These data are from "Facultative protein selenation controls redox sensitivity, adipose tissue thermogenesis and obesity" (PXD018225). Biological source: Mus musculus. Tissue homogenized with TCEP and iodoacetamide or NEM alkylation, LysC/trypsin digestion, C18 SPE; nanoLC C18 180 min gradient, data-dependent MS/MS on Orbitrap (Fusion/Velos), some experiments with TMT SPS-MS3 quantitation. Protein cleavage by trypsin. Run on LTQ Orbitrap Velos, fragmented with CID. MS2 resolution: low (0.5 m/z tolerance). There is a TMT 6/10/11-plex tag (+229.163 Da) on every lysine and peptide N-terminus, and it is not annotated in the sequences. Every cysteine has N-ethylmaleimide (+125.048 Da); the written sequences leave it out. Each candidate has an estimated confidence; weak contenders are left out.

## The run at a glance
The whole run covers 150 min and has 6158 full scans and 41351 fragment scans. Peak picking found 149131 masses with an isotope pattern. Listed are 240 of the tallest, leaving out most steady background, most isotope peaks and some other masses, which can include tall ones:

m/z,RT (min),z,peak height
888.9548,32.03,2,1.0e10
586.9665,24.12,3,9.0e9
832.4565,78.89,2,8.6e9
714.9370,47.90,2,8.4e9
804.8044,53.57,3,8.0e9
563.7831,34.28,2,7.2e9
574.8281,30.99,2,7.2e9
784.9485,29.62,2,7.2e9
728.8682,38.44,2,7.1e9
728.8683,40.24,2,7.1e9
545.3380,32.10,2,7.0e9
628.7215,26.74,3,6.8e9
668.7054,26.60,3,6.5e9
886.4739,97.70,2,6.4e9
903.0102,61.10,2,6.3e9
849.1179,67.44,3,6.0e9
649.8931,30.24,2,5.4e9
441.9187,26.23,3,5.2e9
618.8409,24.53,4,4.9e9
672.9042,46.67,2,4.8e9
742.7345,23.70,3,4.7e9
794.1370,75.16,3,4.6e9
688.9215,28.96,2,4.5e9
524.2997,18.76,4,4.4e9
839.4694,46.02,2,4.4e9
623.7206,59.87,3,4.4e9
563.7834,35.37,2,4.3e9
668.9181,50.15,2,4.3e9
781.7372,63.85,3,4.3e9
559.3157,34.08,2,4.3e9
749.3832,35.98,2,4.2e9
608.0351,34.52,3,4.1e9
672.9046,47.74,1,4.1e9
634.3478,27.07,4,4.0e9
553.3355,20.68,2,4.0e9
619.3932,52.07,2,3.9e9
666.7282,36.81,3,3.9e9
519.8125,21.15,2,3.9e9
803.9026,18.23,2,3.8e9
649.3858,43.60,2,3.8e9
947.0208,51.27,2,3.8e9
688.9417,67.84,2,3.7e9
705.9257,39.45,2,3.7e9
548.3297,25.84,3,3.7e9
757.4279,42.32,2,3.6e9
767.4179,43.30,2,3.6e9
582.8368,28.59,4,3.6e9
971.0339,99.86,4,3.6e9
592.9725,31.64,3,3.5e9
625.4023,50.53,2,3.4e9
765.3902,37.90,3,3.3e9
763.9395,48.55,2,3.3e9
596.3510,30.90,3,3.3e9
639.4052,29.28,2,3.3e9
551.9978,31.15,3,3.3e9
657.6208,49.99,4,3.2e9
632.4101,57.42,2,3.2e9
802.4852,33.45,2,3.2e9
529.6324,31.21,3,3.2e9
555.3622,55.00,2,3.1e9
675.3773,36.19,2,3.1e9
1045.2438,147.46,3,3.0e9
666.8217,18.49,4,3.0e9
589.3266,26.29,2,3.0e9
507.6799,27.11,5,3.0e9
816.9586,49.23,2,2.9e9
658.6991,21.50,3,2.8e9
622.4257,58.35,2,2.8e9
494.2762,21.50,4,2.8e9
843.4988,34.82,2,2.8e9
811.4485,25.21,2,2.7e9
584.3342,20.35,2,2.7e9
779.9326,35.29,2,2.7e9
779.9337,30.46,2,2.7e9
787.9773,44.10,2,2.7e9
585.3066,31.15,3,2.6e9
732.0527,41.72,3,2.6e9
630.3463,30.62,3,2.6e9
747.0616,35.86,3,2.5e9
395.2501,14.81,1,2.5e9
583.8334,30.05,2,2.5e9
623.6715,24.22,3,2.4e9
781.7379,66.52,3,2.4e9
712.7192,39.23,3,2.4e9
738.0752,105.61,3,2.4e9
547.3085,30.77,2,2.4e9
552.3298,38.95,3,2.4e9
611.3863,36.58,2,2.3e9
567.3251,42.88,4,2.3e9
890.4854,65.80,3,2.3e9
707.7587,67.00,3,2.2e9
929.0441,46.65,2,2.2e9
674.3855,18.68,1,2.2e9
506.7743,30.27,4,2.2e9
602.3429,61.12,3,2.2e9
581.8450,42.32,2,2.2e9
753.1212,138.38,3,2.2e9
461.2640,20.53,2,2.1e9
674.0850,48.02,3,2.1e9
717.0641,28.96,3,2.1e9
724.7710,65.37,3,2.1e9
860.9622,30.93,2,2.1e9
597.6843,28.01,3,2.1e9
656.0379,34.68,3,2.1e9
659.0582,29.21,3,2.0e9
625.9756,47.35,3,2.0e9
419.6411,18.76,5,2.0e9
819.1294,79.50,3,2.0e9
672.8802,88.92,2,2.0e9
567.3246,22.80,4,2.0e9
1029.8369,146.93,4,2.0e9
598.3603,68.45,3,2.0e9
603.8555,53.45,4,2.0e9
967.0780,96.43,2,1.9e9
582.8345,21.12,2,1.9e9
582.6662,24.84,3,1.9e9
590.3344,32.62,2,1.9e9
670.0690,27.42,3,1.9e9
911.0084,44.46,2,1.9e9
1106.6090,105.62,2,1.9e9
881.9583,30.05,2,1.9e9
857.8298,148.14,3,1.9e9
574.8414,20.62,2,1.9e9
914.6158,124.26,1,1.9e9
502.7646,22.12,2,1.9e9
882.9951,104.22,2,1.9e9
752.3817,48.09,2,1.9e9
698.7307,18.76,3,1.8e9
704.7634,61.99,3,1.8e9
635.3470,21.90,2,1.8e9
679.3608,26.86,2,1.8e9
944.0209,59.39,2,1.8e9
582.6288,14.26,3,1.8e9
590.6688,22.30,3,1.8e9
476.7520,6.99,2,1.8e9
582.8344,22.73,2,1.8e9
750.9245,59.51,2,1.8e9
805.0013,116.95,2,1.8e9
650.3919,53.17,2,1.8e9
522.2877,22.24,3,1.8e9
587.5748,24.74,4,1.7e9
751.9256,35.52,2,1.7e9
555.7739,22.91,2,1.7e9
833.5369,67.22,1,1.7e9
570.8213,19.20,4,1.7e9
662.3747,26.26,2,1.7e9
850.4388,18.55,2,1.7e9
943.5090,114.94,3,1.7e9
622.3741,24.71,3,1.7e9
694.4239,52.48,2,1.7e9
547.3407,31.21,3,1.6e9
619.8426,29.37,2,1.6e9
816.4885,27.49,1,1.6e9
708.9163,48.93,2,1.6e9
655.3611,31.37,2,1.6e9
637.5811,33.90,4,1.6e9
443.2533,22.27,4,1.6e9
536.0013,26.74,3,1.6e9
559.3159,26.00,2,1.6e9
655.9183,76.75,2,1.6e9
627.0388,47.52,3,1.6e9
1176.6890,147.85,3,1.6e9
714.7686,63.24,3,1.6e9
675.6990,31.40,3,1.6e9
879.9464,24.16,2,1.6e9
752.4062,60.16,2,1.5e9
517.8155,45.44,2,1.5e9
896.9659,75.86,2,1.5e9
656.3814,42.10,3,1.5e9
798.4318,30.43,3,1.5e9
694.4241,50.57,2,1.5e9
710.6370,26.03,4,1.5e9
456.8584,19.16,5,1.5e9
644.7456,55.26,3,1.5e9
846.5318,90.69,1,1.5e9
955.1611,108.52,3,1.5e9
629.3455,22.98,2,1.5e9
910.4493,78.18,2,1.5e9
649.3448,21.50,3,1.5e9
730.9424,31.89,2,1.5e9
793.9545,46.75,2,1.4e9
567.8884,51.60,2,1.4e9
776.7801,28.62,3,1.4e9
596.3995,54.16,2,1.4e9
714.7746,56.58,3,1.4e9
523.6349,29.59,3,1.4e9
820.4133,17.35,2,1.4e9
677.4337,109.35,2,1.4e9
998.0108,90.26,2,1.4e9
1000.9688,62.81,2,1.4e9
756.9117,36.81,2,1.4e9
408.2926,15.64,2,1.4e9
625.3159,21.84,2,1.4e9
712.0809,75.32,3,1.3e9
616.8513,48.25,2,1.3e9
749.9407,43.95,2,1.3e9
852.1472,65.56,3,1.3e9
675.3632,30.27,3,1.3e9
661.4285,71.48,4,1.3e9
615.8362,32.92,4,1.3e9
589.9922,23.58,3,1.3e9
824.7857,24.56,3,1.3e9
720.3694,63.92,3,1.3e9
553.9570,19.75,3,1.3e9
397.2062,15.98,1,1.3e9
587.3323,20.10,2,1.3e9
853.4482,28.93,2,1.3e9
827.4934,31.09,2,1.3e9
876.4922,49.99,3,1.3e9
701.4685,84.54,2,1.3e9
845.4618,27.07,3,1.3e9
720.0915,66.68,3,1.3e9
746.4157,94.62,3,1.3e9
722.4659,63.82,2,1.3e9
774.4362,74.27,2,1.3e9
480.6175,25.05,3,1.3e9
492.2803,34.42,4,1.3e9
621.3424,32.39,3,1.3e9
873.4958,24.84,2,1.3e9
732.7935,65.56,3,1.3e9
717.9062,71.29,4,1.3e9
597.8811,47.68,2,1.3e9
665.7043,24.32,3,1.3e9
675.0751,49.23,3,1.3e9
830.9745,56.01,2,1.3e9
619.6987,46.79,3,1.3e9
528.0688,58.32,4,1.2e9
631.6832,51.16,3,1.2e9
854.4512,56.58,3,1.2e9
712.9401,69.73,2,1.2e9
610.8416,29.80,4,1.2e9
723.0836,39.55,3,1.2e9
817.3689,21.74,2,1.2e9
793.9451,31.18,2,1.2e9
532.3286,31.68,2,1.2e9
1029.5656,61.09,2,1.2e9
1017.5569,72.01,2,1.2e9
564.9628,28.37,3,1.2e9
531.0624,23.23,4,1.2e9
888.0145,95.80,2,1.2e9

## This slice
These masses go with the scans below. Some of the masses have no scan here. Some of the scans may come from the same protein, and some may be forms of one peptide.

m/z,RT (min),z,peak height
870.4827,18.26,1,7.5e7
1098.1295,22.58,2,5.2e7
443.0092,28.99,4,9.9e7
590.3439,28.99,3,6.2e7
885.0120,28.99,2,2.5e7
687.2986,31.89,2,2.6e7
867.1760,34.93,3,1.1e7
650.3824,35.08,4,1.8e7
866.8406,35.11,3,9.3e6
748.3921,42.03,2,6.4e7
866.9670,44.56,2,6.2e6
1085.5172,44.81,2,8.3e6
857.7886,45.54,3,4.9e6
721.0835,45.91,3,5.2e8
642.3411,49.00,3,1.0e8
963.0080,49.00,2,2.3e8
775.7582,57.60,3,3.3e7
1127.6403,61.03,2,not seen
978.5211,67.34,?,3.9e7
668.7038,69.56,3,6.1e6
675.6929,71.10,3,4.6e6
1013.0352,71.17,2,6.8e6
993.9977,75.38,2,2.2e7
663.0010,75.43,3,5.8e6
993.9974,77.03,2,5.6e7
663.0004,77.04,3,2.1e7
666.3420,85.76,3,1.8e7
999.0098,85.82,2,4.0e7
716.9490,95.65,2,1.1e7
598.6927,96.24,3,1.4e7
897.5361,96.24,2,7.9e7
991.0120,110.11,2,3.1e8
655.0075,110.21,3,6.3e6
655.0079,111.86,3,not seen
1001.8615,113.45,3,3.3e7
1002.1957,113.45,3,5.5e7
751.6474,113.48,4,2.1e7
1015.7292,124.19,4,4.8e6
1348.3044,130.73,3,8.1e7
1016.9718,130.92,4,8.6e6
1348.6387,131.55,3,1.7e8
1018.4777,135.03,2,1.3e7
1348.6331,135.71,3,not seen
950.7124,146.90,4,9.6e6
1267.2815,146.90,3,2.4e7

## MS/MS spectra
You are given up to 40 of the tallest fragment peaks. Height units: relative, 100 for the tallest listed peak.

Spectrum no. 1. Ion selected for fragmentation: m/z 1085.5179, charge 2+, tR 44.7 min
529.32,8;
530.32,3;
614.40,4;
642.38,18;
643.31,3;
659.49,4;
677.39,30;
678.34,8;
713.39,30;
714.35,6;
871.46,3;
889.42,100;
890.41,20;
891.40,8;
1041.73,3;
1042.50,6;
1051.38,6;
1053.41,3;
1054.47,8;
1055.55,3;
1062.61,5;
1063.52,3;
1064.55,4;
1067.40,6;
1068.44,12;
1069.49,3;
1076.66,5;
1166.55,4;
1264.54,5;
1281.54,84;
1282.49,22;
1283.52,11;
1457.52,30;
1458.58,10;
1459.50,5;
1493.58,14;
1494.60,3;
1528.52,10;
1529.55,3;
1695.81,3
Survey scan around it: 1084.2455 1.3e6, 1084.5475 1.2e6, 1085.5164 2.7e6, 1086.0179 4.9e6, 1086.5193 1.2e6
Call: NANLAPCGADPDASWGTR (90%)
From: Actin-binding LIM protein 2 (Ablim2, Q8BL65)
Matched peaks: 677.39: y6 | 889.42: y8 | 1457.52: y13 | 1528.52: y14 | 529.32: b3 | 642.38: b4 | 713.39: b5 | 1166.55: b9 | 1281.54: b10 | 1493.58: b12 | 659.49: y6-H2O | 871.46: y8-H2O | 1264.54: b10-NH3 | 614.40: a4 | 1067.40: a8 | 1076.66: p-H2O++ | 530.32: b3 isotope | 643.31: b4 isotope | 678.34: y6 isotope | 714.35: b5 isotope | 890.41: y8 isotope | 1282.49: b10 isotope | 1458.58: y13 isotope | 1494.60: b12 isotope | 1529.55: y14 isotope

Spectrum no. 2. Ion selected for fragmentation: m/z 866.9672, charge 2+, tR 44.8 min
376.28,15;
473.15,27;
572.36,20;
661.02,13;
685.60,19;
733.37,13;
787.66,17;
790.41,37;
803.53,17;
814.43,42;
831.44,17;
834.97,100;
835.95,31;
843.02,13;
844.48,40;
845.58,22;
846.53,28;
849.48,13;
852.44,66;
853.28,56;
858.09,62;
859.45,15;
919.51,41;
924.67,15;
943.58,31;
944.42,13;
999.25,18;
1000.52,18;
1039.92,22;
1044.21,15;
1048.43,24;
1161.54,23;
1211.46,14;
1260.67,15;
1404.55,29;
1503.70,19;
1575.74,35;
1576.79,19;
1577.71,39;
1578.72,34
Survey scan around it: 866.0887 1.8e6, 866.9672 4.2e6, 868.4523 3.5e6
Call: VGSVLQ[+0.9840]EGCEK (99%)
From: Succinate dehydrogenase [ubiquinone] flavoprotein subunit, mitochondrial (Sdha, Q8K2B3)
Matched peaks: 376.28: y1 | 733.37: y3 | 790.41: y4 | 919.51: y5 | 1048.43: y6 | 1161.54: y7 | 1260.67: y8 | 1404.55: y10 | 473.15: b3 | 572.36: b4 | 685.60: b5 | 814.43: b6 | 943.58: b7 | 1000.52: b8 | 1211.46: b9-NH3 | 858.09: p-H2O++ | 944.42: b7 isotope

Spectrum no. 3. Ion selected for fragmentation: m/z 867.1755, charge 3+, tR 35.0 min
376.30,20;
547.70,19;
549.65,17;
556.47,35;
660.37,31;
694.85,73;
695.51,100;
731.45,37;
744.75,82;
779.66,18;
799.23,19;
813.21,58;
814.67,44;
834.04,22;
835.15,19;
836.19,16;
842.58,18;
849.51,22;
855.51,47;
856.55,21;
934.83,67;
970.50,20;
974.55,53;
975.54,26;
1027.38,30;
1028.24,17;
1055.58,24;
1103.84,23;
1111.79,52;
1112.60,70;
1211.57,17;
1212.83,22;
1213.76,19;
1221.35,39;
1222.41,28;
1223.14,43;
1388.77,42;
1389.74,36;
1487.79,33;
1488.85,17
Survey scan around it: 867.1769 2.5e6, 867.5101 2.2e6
Call: KIQQGLFDVHNEANGIK at M+1 (90%)
From: Ras-related protein Rab-2B (Rab2b, P59279)
Matched peaks: 376.30: y1 | 660.37: y4 | 731.45: y5 | 974.55: y7 | 556.47: y8++ | 1388.77: b8 | 694.85: b8++ | 1487.79: b9 | 744.75: b9++ | 813.21: b10++ | 934.83: b12++ | 970.50: b13++ | 1027.38: b14++ | 1055.58: b15++ | 1112.60: b16++ | 975.54: y7 isotope | 1389.74: b8 isotope | 1488.85: b9 isotope

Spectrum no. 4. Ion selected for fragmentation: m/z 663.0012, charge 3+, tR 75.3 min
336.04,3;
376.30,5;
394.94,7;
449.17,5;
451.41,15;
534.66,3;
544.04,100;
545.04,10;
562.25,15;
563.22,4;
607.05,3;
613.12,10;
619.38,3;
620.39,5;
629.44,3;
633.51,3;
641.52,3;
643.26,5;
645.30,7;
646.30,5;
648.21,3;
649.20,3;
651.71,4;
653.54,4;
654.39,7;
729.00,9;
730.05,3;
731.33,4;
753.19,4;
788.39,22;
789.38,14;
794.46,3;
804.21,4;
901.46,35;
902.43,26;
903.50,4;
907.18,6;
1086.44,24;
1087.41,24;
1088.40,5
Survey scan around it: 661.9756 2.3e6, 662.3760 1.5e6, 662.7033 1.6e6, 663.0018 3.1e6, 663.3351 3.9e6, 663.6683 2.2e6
Call: ADFPAGIPECGTDALR (90%)
From: Valine--tRNA ligase (Vars1, Q9Z1Q9)
Matched peaks: 1086.44: y9 | 544.04: y9++ | 731.33: b5 | 788.39: b6 | 901.46: b7 | 451.41: b7++ | 789.38: b6 isotope | 902.43: b7 isotope

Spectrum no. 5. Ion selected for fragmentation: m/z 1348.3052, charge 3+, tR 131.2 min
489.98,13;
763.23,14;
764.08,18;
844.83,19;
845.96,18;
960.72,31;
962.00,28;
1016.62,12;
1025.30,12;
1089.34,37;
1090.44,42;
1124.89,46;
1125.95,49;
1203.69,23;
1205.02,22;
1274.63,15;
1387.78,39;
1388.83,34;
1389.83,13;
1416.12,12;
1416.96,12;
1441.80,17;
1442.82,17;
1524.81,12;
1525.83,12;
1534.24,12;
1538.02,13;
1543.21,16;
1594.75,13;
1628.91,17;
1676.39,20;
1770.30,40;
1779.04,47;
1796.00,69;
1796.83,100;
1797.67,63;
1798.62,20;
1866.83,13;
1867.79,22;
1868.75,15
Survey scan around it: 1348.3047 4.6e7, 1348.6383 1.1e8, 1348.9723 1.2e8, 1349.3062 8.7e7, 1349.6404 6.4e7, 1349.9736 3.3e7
Call: GSDWLGDQDAIHYMTEQAPASVVELENYGMPFSR (90%)
From: Succinate dehydrogenase [ubiquinone] flavoprotein subunit, mitochondrial (Sdha, Q8K2B3)
Matched peaks: 1441.80: y12 | 1796.00: y16 | 1203.69: b9 | 1274.63: b10 | 1387.78: b11 | 1524.81: b12 | 763.23: b12++ | 844.83: b13++ | 1025.30: b16++ | 1089.34: b17++ | 1124.89: b18++ | 1416.12: b24++ | 960.72: b15++ or b7 | 1388.83: b11 isotope | 1442.82: y12 isotope | 1525.83: b12 isotope

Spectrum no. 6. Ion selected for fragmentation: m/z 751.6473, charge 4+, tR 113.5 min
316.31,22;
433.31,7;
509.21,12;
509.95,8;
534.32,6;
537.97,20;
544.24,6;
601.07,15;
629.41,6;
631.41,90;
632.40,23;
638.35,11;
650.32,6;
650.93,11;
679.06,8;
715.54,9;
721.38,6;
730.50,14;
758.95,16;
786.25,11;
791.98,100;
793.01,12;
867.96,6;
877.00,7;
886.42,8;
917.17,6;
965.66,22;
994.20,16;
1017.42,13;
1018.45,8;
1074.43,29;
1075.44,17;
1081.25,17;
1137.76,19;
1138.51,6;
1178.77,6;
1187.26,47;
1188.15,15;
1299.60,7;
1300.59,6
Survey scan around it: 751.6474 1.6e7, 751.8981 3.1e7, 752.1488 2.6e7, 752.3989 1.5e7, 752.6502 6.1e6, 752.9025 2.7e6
Call: GQGNWNMGPPGGLQEFNFIVPTGK (90%)
From: Far upstream element-binding protein 1 (Fubp1, Q91WJ8)
Matched peaks: 433.31: y2 | 534.32: y3 | 631.41: y4 | 316.31: y4++ | 730.50: y5 | 917.17: y15++ | 965.66: y16++ | 994.20: y17++ | 886.42: b6 | 1017.42: b7 | 509.21: b7++ | 1074.43: b8 | 537.97: b8++ | 877.00: b15++ | 1081.25: b18++ | 1137.76: b19++ | 1187.26: b20++ | 867.96: b15-H2O++ | 632.40: y4 isotope | 1018.45: b7 isotope | 1075.44: b8 isotope

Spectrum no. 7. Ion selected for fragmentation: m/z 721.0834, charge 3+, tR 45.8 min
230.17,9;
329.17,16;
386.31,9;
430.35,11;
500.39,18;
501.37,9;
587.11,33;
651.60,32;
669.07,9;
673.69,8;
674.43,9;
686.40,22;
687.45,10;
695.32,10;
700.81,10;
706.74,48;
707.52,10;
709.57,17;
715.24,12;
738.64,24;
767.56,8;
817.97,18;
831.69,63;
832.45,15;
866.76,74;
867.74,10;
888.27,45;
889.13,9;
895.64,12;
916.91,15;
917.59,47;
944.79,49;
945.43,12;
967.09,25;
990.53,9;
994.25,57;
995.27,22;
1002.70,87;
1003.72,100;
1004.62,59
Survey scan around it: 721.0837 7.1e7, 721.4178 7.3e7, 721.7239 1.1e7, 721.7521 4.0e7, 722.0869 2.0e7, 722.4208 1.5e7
Call: VTPGFEEKEGELLVR (99%)
From: Malonate--CoA ligase ACSF3, mitochondrial (Acsf3, Q3URE1)
Matched peaks: 500.39: y4 | 686.40: y6 | 587.11: y8++ | 651.60: y9++ | 817.97: y12++ | 866.76: y13++ | 916.91: y14++ | 329.17: b1 | 430.35: b2 | 673.69: b8++ | 738.64: b9++ | 831.69: b11++ | 888.27: b12++ | 944.79: b13++ | 994.25: b14++ | 715.24: p-H2O+++ | 687.45: y6 isotope

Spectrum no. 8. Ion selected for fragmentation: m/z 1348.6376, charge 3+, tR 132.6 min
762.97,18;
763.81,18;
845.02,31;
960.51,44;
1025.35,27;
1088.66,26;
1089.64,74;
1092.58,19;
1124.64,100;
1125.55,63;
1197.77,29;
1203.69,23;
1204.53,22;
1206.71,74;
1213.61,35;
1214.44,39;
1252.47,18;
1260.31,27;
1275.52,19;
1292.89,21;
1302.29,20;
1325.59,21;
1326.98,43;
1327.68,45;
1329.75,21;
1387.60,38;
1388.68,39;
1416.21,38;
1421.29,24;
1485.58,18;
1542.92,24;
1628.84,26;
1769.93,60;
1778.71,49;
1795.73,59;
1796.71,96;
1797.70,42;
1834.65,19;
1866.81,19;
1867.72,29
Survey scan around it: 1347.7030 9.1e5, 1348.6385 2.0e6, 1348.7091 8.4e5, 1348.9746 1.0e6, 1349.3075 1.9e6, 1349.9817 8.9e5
Call: GSDWLGDQ[+0.9840]DAIHYMTEQAPASVVELENYGMPFSR (35%); alternatively GSDWLGDQDAIHYMTEQ[+0.9840]APASVVELENYGMPFSR (30%); alternatively none of these (35%)
From: Succinate dehydrogenase [ubiquinone] flavoprotein subunit, mitochondrial (Sdha, Q8K2B3), if the peptide is right
Matched peaks (top candidate): 1213.61: y10 | 1795.73: y16 | 1866.81: y17 | 1260.31: y22++ | 1542.92: y27++ | 1628.84: y29++ | 1778.71: y31++ | 960.51: b7 | 1275.52: b10 | 1388.68: b11 | 845.02: b13++ | 1025.35: b16++ | 1252.47: b21++ | 1302.29: b22++ | 1416.21: b24++ | 1769.93: b30++ | 1325.59: y11-NH3 | 1089.64: b17++ or b8

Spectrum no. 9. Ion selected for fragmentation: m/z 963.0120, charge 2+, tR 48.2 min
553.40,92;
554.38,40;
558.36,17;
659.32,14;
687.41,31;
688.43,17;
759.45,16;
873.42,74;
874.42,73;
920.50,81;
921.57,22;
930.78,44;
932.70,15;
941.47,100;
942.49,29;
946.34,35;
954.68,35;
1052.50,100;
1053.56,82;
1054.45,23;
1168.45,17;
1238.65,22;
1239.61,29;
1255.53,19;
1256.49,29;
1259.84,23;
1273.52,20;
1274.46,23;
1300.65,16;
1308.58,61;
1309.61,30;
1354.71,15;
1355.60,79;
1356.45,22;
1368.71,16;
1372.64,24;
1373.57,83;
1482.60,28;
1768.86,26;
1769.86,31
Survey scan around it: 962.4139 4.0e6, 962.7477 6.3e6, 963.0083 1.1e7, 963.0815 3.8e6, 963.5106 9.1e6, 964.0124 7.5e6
Call: TLNEADCATVPPAIR (90%)
From: Succinate dehydrogenase [ubiquinone] flavoprotein subunit, mitochondrial (Sdha, Q8K2B3)
Matched peaks: 553.40: y5 | 1052.50: y9 | 1238.65: y11 | 558.36: b3 | 687.41: b4 | 873.42: b6 | 1273.52: b9 | 1372.64: b10 | 1255.53: b9-H2O | 1256.49: b9-NH3 | 1354.71: b10-H2O | 1355.60: b10-NH3 | 659.32: a4 | 554.38: y5 isotope | 688.43: b4 isotope | 1053.56: y9 isotope | 1356.45: b10-NH3 isotope

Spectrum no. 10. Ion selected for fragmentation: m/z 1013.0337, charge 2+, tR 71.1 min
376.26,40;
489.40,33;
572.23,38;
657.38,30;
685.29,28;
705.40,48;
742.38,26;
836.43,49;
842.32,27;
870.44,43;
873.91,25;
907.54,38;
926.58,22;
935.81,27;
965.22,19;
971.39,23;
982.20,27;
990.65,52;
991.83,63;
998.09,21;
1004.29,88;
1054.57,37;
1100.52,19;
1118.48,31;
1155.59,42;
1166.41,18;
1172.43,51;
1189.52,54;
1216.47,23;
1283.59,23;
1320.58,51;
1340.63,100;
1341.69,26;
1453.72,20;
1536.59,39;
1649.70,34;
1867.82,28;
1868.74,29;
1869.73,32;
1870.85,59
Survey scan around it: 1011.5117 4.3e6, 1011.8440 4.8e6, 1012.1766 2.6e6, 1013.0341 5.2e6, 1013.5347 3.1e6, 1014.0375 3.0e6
Call: NCIGQTFAMSEIK (99%)
From: Cytochrome P450 CYP4F13 (Cyp4f13, Q99N19)
Matched peaks: 376.26: y1 | 489.40: y2 | 705.40: y4 | 836.43: y5 | 907.54: y6 | 1054.57: y7 | 1155.59: y8 | 1283.59: y9 | 1340.63: y10 | 1453.72: y11 | 572.23: b2 | 685.29: b3 | 742.38: b4 | 870.44: b5 | 971.39: b6 | 1118.48: b7 | 1189.52: b8 | 1320.58: b9 | 1536.59: b11 | 1649.70: b12 | 1100.52: b7-H2O | 657.38: a3 | 842.32: a5 | 1004.29: p-H2O++ | 1341.69: y10 isotope

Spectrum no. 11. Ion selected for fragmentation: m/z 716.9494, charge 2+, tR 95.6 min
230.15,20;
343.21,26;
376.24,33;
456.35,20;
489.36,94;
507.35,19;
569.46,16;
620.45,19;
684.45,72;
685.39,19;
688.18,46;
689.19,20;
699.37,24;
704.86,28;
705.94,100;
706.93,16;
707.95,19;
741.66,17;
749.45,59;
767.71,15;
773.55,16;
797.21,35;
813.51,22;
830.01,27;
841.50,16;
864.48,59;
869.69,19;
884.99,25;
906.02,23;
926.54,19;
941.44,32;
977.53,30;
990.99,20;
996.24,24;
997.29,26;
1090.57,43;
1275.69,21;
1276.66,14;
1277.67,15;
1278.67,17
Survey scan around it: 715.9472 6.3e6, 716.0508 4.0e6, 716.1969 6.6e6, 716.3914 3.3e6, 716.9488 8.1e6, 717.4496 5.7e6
Call: ILLDELMK (99%)
From: Leucine-rich repeat serine/threonine-protein kinase 2 (Lrrk2, Q5S006)
Matched peaks: 376.24: y1 | 507.35: y2 | 620.45: y3 | 749.45: y4 | 864.48: y5 | 977.53: y6 | 1090.57: y7 | 343.21: b1 | 456.35: b2 | 569.46: b3 | 684.45: b4 | 813.51: b5 | 926.54: b6 | 489.36: y6++ or y2-H2O | 707.95: p-H2O++ | 685.39: b4 isotope

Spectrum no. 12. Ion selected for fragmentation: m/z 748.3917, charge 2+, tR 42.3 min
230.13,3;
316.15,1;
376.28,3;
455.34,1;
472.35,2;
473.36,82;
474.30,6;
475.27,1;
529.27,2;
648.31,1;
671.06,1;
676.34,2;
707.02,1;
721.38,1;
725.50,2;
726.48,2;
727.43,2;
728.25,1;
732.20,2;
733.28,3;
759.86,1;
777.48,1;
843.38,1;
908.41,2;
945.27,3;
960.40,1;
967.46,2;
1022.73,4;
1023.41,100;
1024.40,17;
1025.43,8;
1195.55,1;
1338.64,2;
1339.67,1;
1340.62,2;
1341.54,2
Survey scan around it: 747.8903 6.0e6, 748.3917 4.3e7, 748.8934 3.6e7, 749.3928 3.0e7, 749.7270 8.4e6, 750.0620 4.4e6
Call: ACFTMDPK (99%)
From: Valine--tRNA ligase (Vars1, Q9Z1Q9)
Matched peaks: 376.28: y1 | 473.36: y2 | 529.27: b2 | 676.34: b3 | 908.41: b5 | 1023.41: b6 | 474.30: y2 isotope | 1024.40: b6 isotope

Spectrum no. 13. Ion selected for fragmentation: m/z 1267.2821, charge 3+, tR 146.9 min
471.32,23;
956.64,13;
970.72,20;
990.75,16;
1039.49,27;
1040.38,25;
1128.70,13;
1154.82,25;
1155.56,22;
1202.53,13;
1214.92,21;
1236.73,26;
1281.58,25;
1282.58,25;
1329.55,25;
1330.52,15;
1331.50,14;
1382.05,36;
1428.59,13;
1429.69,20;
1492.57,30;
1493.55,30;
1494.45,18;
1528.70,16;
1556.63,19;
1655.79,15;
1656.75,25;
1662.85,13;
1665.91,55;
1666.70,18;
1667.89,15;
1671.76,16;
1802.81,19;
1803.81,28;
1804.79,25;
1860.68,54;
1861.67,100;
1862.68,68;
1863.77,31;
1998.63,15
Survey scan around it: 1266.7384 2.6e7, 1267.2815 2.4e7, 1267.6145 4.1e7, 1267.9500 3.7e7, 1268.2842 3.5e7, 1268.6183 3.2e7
Call: AGLPCQDLEFVQFHPTGIYGAGCLITEGCR (90%)
From: Succinate dehydrogenase [ubiquinone] flavoprotein subunit, mitochondrial (Sdha, Q8K2B3)
Matched peaks: 1329.55: y11 | 1492.57: y12 | 1662.85: y14 | 1860.68: y16 | 471.32: b3 | 1039.49: b7 | 1281.58: b9 | 1428.59: b10 | 1655.79: b12 | 1802.81: b13 | 970.72: b14++ | 1154.82: b18++ | 1429.69: y24-H2O++ | 1656.75: y27-NH3++ or y27-H2O++ | 1282.58: b9 isotope | 1330.52: y11 isotope | 1493.55: y12 isotope

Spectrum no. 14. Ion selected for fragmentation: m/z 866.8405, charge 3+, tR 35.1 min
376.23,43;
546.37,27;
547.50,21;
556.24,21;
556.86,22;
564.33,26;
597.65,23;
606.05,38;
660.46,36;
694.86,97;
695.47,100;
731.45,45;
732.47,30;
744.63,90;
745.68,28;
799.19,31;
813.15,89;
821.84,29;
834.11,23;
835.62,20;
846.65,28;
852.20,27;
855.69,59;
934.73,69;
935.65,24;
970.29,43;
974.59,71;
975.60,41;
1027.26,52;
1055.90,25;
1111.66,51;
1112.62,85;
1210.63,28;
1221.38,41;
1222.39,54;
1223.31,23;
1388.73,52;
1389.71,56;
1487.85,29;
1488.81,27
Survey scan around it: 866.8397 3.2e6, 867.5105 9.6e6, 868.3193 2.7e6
Call: KIQQGLFDVHNEANGIK (99%)
From: Ras-related protein Rab-2B (Rab2b, P59279)
Matched peaks: 376.23: y1 | 546.37: y3 | 660.46: y4 | 731.45: y5 | 974.59: y7 | 1111.66: y8 | 556.24: y8++ | 1210.63: y9 | 606.05: y9++ | 821.84: y13++ | 564.33: b6++ | 1388.73: b8 | 694.86: b8++ | 1487.85: b9 | 744.63: b9++ | 813.15: b10++ | 934.73: b12++ | 970.29: b13++ | 1027.26: b14++ | 1055.90: b15++ | 975.60: y7 isotope | 1389.71: b8 isotope | 1488.81: b9 isotope

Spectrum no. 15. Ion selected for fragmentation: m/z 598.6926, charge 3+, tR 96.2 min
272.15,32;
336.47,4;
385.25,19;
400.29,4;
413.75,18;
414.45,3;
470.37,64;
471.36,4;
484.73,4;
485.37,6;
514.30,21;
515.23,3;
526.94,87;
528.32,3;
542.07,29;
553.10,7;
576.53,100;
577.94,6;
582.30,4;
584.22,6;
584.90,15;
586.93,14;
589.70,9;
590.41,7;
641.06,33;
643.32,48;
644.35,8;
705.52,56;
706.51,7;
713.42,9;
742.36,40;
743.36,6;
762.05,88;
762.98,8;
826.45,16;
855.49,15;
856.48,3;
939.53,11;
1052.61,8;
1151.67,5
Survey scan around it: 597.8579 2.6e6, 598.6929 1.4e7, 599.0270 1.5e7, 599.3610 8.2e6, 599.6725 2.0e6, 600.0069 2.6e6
Call: AVPSELLLVEEIPR (99%)
From: Malonate--CoA ligase ACSF3, mitochondrial (Acsf3, Q3URE1)
Matched peaks: 272.15: y2 | 385.25: y3 | 514.30: y4 | 643.32: y5 | 742.36: y6 | 855.49: y7 | 484.73: y8++ | 400.29: b2 | 584.22: b4 | 713.42: b5 | 826.45: b6 | 413.75: b6++ | 939.53: b7 | 470.37: b7++ | 1052.61: b8 | 526.94: b8++ | 1151.67: b9 | 576.53: b9++ | 641.06: b10++ | 705.52: b11++ | 762.05: b12++ | 515.23: y4 isotope | 644.35: y5 isotope | 743.36: y6 isotope | 856.48: y7 isotope

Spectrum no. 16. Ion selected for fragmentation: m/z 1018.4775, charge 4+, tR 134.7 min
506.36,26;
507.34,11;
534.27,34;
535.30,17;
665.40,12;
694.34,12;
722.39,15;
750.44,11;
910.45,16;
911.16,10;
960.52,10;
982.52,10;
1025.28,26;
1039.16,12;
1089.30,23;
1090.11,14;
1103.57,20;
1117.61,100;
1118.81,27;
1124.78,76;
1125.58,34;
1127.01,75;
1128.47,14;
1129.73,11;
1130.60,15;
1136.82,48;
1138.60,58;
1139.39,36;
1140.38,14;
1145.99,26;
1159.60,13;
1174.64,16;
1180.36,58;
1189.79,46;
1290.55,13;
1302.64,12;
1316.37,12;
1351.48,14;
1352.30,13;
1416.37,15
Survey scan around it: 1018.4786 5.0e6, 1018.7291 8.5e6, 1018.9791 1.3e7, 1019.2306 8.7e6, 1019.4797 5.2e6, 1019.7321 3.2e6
Call: no confident match

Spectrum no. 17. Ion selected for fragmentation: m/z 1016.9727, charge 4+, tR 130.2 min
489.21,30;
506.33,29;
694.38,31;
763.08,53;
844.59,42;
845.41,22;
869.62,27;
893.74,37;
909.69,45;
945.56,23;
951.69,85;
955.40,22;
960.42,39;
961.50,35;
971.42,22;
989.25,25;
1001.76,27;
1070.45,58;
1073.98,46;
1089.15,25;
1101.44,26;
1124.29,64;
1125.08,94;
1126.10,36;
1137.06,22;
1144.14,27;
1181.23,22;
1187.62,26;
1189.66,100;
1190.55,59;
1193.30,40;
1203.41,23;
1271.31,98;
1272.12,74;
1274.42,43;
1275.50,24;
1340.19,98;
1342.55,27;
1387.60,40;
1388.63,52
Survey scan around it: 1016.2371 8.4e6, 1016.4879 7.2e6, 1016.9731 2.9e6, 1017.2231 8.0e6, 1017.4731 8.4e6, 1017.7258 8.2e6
Call: GSDWLGDQDAIHYMTEQAPASVVELENYGMPFSR with a sodium ion in place of a proton (+21.982 Da); the site is not settled (40%); alternatively none of these (60%)
From: Succinate dehydrogenase [ubiquinone] flavoprotein subunit, mitochondrial (Sdha, Q8K2B3), if the peptide is right
Matched peaks: 506.33: y4 | 694.38: y6 | 971.42: y8 | 1073.98: y19++ | 1189.66: y21++ | 1271.31: y22++ | 893.74: y23+++ | 489.21: b3 | 960.42: b7 | 1203.41: b9 | 1274.42: b10 | 1387.60: b11 | 763.08: b12++ | 844.59: b13++ | 1089.15: b17++ | 909.69: y16++ or b14++ | 1124.29: y20++ or b18++ | 1342.55: b23-NH3++ or b23-H2O++ | 1275.50: b10 isotope

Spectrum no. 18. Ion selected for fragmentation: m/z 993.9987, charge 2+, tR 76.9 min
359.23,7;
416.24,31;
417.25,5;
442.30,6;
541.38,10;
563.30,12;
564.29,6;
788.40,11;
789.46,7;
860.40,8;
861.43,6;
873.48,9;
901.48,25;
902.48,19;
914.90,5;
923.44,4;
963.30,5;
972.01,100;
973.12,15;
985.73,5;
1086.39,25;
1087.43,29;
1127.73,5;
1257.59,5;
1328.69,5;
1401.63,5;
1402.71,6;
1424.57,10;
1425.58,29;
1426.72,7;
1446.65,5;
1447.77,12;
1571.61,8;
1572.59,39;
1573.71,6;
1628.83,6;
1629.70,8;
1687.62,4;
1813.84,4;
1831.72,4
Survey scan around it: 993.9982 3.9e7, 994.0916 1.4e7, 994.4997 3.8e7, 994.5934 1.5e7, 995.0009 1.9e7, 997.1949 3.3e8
The same neutral mass as scan 4, in a different charge state, but 2 min later. The peaks in common include scan 4's b6, b7 and y9.
Call: ADFPAGIPECGTDALR (90%)
From: Valine--tRNA ligase (Vars1, Q9Z1Q9)
Matched peaks: 359.23: y3 | 860.40: y7 | 1086.39: y9 | 1424.57: y13 | 1571.61: y14 | 416.24: b2 | 563.30: b3 | 788.40: b6 | 901.48: b7 | 1127.73: b9 | 1628.83: b13 | 873.48: a7 | 417.25: b2 isotope | 789.46: b6 isotope

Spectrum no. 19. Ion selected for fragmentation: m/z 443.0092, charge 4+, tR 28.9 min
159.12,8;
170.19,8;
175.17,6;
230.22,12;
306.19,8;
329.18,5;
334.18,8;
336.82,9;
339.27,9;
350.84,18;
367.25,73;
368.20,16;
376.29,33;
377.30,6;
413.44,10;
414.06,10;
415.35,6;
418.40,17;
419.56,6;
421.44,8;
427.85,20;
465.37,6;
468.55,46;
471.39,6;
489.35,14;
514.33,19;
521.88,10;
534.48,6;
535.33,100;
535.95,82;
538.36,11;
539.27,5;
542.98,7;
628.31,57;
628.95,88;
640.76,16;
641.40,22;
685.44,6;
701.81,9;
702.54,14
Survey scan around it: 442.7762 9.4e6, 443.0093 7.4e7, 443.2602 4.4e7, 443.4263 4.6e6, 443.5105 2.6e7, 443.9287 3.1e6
Call: HFWCRPVIK (99%)
From: Large ribosomal subunit protein mL37 (Mrpl37, Q921S7)
Matched peaks: 376.29: y1 | 489.35: y2 | 685.44: y4 | 421.44: y5++ | 535.33: y6++ | 628.31: y7++ | 701.81: y8++ | 468.55: y8+++ | 367.25: b1 | 514.33: b2 | 350.84: b3++ | 542.98: b5++ | 640.76: b7++ | 427.85: b7+++ | 471.39: y2-H2O | 339.27: a1 | 159.12: W immonium | 368.20: b1 isotope | 377.30: y1 isotope

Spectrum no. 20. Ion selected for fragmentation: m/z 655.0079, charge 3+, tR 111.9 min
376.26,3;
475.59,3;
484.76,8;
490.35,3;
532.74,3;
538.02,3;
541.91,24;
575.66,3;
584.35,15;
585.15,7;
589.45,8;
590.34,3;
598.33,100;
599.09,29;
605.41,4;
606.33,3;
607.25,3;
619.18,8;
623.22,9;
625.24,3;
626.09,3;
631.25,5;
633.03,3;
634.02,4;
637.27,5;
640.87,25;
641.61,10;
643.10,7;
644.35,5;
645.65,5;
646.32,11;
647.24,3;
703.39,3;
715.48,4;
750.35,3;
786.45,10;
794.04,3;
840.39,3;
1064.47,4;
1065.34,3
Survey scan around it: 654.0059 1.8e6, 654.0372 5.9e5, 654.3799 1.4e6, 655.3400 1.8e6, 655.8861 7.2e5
Call: no confident match

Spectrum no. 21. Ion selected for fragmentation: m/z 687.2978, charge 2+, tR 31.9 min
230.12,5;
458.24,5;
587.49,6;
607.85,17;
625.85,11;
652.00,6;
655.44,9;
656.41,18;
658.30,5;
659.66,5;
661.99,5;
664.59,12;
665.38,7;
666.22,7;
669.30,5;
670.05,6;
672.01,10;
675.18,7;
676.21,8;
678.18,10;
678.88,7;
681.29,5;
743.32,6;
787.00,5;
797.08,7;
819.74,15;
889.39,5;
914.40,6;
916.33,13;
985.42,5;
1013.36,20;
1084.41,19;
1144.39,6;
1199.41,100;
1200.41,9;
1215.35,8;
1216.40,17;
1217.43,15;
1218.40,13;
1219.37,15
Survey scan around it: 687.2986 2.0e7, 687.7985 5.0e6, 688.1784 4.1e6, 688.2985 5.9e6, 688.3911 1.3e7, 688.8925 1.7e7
Call: CCCVADR (98%)
From: Succinate dehydrogenase [ubiquinone] flavoprotein subunit, mitochondrial (Sdha, Q8K2B3)
Matched peaks: 916.33: y6 | 458.24: b1 | 914.40: b3 | 1013.36: b4 | 1084.41: b5 | 1199.41: b6 | 669.30: b2-NH3 | 658.30: a2 | 985.42: a4 | 678.18: p-H2O++ | 1200.41: b6 isotope

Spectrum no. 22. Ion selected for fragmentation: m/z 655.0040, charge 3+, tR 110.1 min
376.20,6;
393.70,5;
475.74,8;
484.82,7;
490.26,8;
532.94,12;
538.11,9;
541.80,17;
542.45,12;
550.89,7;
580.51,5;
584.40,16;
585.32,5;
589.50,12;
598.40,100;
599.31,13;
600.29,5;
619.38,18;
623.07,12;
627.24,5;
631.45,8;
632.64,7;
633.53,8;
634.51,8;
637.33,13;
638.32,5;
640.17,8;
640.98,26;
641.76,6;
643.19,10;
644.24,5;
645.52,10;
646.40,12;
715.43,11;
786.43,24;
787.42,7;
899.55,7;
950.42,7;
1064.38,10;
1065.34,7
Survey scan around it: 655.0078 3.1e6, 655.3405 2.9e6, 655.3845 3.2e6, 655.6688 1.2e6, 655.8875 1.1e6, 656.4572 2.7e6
Call: FIPGAALNSMTD[-18.0106]MLDR (15%); alternatively FIPGAALNSMTDMLD[-18.0106]R (15%); alternatively FIPGAALNS[-18.0106]MTDMLDR (5%); alternatively none of these (65%)
From: Isoleucine--tRNA ligase, mitochondrial (Iars2, Q8BIJ6), if the peptide is right
Matched peaks (top candidate): 950.42: y8 | 475.74: y8++ | 1064.38: y9 | 532.94: y9++ | 589.50: y10++ | 490.26: b2 | 715.43: b5 | 786.43: b6 | 899.55: b7 | 550.89: b9++ | 541.80: b9-H2O++ | 787.42: b6 isotope | 1065.34: y9 isotope

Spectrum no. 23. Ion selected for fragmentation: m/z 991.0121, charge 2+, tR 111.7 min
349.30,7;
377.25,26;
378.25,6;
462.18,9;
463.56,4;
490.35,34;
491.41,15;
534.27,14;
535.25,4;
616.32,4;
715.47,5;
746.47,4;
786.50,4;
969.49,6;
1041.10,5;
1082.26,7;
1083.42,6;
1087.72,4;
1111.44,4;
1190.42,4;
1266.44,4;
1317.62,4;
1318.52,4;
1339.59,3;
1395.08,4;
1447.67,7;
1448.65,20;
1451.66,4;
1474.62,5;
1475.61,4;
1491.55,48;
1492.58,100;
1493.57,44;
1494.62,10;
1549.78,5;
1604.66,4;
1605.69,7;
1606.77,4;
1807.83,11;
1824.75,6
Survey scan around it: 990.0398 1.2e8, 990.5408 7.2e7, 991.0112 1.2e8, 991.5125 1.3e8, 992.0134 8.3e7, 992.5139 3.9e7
Call: FIPGAALNSMTDMLDR (90%)
From: Isoleucine--tRNA ligase, mitochondrial (Iars2, Q8BIJ6)
Matched peaks: 534.27: y4 | 1082.26: y9 | 1266.44: y11 | 1491.55: y14 | 746.47: y14++ | 1604.66: y15 | 377.25: b1 | 490.35: b2 | 715.47: b5 | 786.50: b6 | 1447.67: b12 | 1474.62: y14-NH3 | 349.30: a1 | 462.18: a2 | 616.32: a4 | 378.25: b1 isotope | 491.41: b2 isotope | 535.25: y4 isotope | 1083.42: y9 isotope | 1475.61: y14-NH3 isotope

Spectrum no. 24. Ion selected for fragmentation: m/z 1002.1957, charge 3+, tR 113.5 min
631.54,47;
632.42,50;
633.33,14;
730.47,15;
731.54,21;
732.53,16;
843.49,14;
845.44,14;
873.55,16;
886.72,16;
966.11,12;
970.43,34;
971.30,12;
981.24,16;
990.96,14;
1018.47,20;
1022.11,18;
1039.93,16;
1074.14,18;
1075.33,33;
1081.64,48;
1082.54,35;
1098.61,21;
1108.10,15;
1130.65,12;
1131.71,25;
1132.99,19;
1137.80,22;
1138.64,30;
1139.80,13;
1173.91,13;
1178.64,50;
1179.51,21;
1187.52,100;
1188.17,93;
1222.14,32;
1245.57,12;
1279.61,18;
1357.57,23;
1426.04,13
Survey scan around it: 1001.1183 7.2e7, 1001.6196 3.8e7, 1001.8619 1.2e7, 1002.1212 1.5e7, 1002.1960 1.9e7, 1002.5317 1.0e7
Call: GQGNWNMGPPGGLQEFNFIVPTGK at M+1 (35%); alternatively GQGNWN[+0.9840]MGPPGGLQEFNFIVPTGK (15%); alternatively GQGNWNMGPPGGLQEFN[+0.9840]FIVPTGK (15%); alternatively GQGN[+0.9840]WNMGPPGGLQEFNFIVPTGK (15%); alternatively none of these (20%)
From: Far upstream element-binding protein 1 (Fubp1, Q91WJ8), if the peptide is right
Matched peaks (top candidate): 631.54: y4 | 730.47: y5 | 843.49: y6 | 1137.80: b19++ | 1187.52: b20++

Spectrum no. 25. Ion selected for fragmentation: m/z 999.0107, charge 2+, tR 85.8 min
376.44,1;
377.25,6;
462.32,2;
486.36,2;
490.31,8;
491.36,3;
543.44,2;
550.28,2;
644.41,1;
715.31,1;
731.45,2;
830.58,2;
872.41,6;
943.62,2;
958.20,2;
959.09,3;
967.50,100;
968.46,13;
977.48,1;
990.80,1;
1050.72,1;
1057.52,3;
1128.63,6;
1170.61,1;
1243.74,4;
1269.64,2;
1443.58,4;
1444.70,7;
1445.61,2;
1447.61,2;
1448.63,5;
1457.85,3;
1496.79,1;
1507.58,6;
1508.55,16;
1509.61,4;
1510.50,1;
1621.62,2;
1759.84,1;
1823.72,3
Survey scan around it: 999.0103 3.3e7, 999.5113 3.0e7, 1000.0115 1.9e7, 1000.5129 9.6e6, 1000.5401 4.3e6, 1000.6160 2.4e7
Against scan 23, this peptide measures about 16.00 Da heavier. Recurring here: that scan's b1, b2 and b12. Shifted by that mass: scan 23's y4 to 550.28, y14 to 1507.58.
Call: FIPGAALNSMTDM[+15.9949]LDR (85%); alternatively FIPGAALNSM[+15.9949]TDMLDR (5%)
From: Isoleucine--tRNA ligase, mitochondrial (Iars2, Q8BIJ6)
Matched peaks (top candidate): 550.28: y4 | 1507.58: y14 | 377.25: b1 | 490.31: b2 | 644.41: b4 | 1447.61: b12 | 967.50: y8-NH3 | 462.32: a2 | 491.36: b2 isotope | 968.46: y8-NH3 isotope

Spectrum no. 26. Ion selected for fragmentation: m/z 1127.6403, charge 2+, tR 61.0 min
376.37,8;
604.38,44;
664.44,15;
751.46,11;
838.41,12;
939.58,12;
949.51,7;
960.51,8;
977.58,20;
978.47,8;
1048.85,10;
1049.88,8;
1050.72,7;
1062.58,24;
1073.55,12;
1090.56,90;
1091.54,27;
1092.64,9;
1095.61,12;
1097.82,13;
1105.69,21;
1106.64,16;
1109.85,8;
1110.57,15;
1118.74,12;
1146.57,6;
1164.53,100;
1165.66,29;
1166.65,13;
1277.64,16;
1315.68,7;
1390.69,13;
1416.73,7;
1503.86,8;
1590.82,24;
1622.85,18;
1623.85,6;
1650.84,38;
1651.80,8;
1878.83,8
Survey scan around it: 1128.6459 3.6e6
Call: YRDTVLLPQTSFPMK (99%)
From: Isoleucine--tRNA ligase, mitochondrial (Iars2, Q8BIJ6)
Matched peaks: 376.37: y1 | 604.38: y3 | 751.46: y4 | 838.41: y5 | 939.58: y6 | 1164.53: y8 | 1277.64: y9 | 1390.69: y10 | 1590.82: y12 | 664.44: b3 | 977.58: b6 | 1090.56: b7 | 1315.68: b9 | 1416.73: b10 | 1503.86: b11 | 1650.84: b12 | 1878.83: b14 | 1146.57: y8-H2O | 960.51: b6-NH3 | 1073.55: b7-NH3 | 949.51: a6 | 1062.58: a7 | 1622.85: a12 | 1118.74: p-H2O++ | 978.47: b6 isotope | 1091.54: b7 isotope | 1165.66: y8 isotope | 1651.80: b12 isotope

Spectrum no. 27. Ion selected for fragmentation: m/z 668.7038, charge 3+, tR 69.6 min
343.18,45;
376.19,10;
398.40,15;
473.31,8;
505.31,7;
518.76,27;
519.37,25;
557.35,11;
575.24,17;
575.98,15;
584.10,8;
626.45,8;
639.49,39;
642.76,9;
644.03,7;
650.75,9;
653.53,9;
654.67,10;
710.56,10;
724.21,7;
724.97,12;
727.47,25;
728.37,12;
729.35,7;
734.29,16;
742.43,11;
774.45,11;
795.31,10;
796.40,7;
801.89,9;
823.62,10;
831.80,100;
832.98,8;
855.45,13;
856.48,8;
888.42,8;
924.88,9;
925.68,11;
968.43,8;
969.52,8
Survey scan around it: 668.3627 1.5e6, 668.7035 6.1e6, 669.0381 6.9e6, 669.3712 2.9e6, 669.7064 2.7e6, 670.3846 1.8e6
Call: CSIHLQLQGLVDPAR (90%)
From: Valine--tRNA ligase (Vars1, Q9Z1Q9)
Matched peaks: 343.18: y3 | 557.35: y5 | 727.47: y7 | 855.45: y8 | 968.43: y9 | 795.31: b4 | 398.40: b4++ | 518.76: b6++ | 575.24: b7++ | 639.49: b8++ | 724.21: b10++ | 831.80: b12++ | 728.37: y7 isotope | 796.40: b4 isotope | 856.48: y8 isotope

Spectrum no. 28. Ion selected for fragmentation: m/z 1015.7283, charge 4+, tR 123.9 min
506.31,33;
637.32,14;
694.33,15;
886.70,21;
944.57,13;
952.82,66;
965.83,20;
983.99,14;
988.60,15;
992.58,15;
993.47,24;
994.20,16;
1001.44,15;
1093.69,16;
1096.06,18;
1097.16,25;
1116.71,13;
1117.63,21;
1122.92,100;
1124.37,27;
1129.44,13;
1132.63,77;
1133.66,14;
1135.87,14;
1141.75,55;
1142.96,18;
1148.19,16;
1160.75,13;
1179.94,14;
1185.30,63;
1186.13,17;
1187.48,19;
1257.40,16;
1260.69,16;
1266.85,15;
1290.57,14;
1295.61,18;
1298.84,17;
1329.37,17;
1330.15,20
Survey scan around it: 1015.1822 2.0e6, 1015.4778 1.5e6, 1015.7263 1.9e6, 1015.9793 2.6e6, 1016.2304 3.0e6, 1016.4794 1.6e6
Call: GSDWLGDQDAIHYM[+15.9949]TEQAPASVVELENYGMPFSR at M+1 (60%); alternatively none of these (40%)
From: Succinate dehydrogenase [ubiquinone] flavoprotein subunit, mitochondrial (Sdha, Q8K2B3), if the peptide is right
Matched peaks: 506.31: y4 | 637.32: y5 | 694.33: y6 | 952.82: y25+++ | 1097.16: b17++ | 1132.63: b18++

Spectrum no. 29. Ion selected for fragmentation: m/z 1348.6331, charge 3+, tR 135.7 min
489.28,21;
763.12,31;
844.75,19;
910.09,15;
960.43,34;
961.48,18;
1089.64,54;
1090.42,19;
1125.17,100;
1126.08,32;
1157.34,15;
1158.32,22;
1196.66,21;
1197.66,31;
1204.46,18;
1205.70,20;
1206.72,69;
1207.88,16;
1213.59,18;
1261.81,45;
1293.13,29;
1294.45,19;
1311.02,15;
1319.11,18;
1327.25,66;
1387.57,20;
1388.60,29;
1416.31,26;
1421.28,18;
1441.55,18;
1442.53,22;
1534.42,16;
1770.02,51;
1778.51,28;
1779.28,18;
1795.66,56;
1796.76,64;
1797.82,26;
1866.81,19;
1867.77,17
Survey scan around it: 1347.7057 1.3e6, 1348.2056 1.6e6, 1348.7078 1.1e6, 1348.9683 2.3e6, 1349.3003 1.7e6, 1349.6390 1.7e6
Call: GSDWLGDQ[+0.9840]DAIHYMTEQAPASVVELENYGMPFSR (45%); alternatively GSDWLGDQDAIHYMTEQ[+0.9840]APASVVELENYGMPFSR (35%); alternatively none of these (20%)
From: Succinate dehydrogenase [ubiquinone] flavoprotein subunit, mitochondrial (Sdha, Q8K2B3), if the peptide is right
Matched peaks (top candidate): 1213.59: y10 | 1441.55: y12 | 1795.66: y16 | 1866.81: y17 | 1778.51: y31++ | 489.28: b3 | 960.43: b7 | 1204.46: b9 | 1388.60: b11 | 763.12: b12++ | 844.75: b13++ | 1125.17: b18++ | 1416.31: b24++ | 1770.02: b30++ | 1293.13: b22-H2O++ | 1089.64: b17++ or b8 | 961.48: b7 isotope | 1796.76: y16 isotope | 1867.77: y17 isotope

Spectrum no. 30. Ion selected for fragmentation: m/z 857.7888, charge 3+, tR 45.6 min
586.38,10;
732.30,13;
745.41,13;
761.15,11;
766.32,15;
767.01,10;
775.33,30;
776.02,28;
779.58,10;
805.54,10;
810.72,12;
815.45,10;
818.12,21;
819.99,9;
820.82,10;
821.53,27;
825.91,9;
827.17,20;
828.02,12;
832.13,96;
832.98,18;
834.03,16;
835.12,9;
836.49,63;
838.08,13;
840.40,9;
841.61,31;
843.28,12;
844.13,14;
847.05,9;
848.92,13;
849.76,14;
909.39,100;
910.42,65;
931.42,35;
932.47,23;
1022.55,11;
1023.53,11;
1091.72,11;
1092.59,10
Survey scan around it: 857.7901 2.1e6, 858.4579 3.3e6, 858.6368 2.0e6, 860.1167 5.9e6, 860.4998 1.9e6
Call: ISSEVWPPAESHLPPESQPVR (90%)
From: Hematopoietic lineage cell-specific protein (Hcls1, P49710)
Matched peaks: 586.38: y5 | 909.39: y8 | 1022.55: y9 | 820.82: y15++ | 745.41: b5 | 931.42: b6 | 775.33: b12++ | 832.13: b13++ | 910.42: y8 isotope | 932.47: b6 isotope

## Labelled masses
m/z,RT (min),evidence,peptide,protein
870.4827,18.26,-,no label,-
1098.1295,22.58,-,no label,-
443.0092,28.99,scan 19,HFWCRPVIK,Mrpl37
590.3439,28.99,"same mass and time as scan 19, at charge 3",HFWCRPVIK,Mrpl37
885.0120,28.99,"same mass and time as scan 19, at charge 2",HFWCRPVIK,Mrpl37
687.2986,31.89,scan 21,CCCVADR,Sdha
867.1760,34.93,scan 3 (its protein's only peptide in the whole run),KIQQGLFDVHNEANGIK at M+1,Rab2b (rests on one peptide)
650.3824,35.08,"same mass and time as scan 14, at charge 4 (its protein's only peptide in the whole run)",KIQQGLFDVHNEANGIK,Rab2b (rests on one peptide)
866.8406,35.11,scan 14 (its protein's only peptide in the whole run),KIQQGLFDVHNEANGIK,Rab2b (rests on one peptide)
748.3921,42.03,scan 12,ACFTMDPK,Vars1
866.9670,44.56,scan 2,VGSVLQ[+0.9840]EGCEK,Sdha
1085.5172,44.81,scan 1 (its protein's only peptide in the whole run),NANLAPCGADPDASWGTR,Ablim2 (rests on one peptide)
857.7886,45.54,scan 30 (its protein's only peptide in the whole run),ISSEVWPPAESHLPPESQPVR,Hcls1 (rests on one peptide)
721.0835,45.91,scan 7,VTPGFEEKEGELLVR,Acsf3
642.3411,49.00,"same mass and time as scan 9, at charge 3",TLNEADCATVPPAIR,Sdha
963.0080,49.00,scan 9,TLNEADCATVPPAIR,Sdha
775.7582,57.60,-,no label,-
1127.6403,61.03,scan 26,YRDTVLLPQTSFPMK,Iars2
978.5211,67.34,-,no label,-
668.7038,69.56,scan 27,CSIHLQLQGLVDPAR,Vars1
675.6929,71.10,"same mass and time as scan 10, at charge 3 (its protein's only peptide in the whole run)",NCIGQTFAMSEIK,Cyp4f13 (rests on one peptide)
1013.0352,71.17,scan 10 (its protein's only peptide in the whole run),NCIGQTFAMSEIK,Cyp4f13 (rests on one peptide)
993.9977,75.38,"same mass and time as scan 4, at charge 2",ADFPAGIPECGTDALR,Vars1
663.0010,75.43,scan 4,ADFPAGIPECGTDALR,Vars1
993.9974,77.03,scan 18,ADFPAGIPECGTDALR,Vars1
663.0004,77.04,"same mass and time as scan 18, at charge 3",ADFPAGIPECGTDALR,Vars1
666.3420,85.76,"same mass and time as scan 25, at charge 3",FIPGAALNSMTDM[+15.9949]LDR (site uncertain),Iars2
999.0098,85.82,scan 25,FIPGAALNSMTDM[+15.9949]LDR (site uncertain),Iars2
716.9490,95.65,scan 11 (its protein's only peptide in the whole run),ILLDELMK,Lrrk2 (rests on one peptide)
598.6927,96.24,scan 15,AVPSELLLVEEIPR,Acsf3
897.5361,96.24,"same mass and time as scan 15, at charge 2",AVPSELLLVEEIPR,Acsf3
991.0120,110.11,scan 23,FIPGAALNSMTDMLDR,Iars2
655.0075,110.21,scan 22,FIPGAALNSMTD[-18.0106]MLDR (only a guess),"Iars2, if the peptide is right"
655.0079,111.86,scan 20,no label,-
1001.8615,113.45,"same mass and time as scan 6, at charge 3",GQGNWNMGPPGGLQEFNFIVPTGK,Fubp1
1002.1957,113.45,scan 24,GQGNWNMGPPGGLQEFNFIVPTGK at M+1 (only a guess),"Fubp1, if the peptide is right"
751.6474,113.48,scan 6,GQGNWNMGPPGGLQEFNFIVPTGK,Fubp1
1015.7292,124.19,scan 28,GSDWLGDQDAIHYM[+15.9949]TEQAPASVVELENYGMPFSR at M+1 (uncertain),"Sdha, if the peptide is right"
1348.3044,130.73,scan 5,GSDWLGDQDAIHYMTEQAPASVVELENYGMPFSR,Sdha
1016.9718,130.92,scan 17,GSDWLGDQDAIHYMTEQAPASVVELENYGMPFSR with a sodium ion in place of a proton (+21.982 Da) (unlocalised) (only a guess),"Sdha, if the peptide is right"
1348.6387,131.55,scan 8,GSDWLGDQ[+0.9840]DAIHYMTEQAPASVVELENYGMPFSR (only a guess),"Sdha, if the peptide is right"
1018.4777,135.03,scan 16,no label,-
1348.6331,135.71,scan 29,GSDWLGDQ[+0.9840]DAIHYMTEQAPASVVELENYGMPFSR (only a guess),"Sdha, if the peptide is right"
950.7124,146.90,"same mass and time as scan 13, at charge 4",AGLPCQDLEFVQFHPTGIYGAGCLITEGCR,Sdha
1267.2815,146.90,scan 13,AGLPCQDLEFVQFHPTGIYGAGCLITEGCR,Sdha

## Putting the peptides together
- Scans 2, 5, 9, 13 and 21: 5 peptides of Succinate dehydrogenase [ubiquinone] flavoprotein subunit, mitochondrial (Sdha, Q8K2B3). These scans cover residues 129-162, 189-195, 283-312, 528-538 and 648-662 of its 664 residues. Scans 8, 17, 28 and 29 may belong here too.
- Scans 4, 12, 18 and 27: 3 peptides of Valine--tRNA ligase (Vars1, Q9Z1Q9). These scans cover residues 442-449, 907-922 and 1184-1198 of its 1263 residues.
- Scans 7 and 15: 2 peptides of Malonate--CoA ligase ACSF3, mitochondrial (Acsf3, Q3URE1). These scans cover residues 412-426 and 543-556 of its 583 residues.
- Scans 23, 25 and 26: 2 peptides of Isoleucine--tRNA ligase, mitochondrial (Iars2, Q8BIJ6). These scans cover residues 60-74 and 501-516 of its 1012 residues. Scan 22 may belong here too.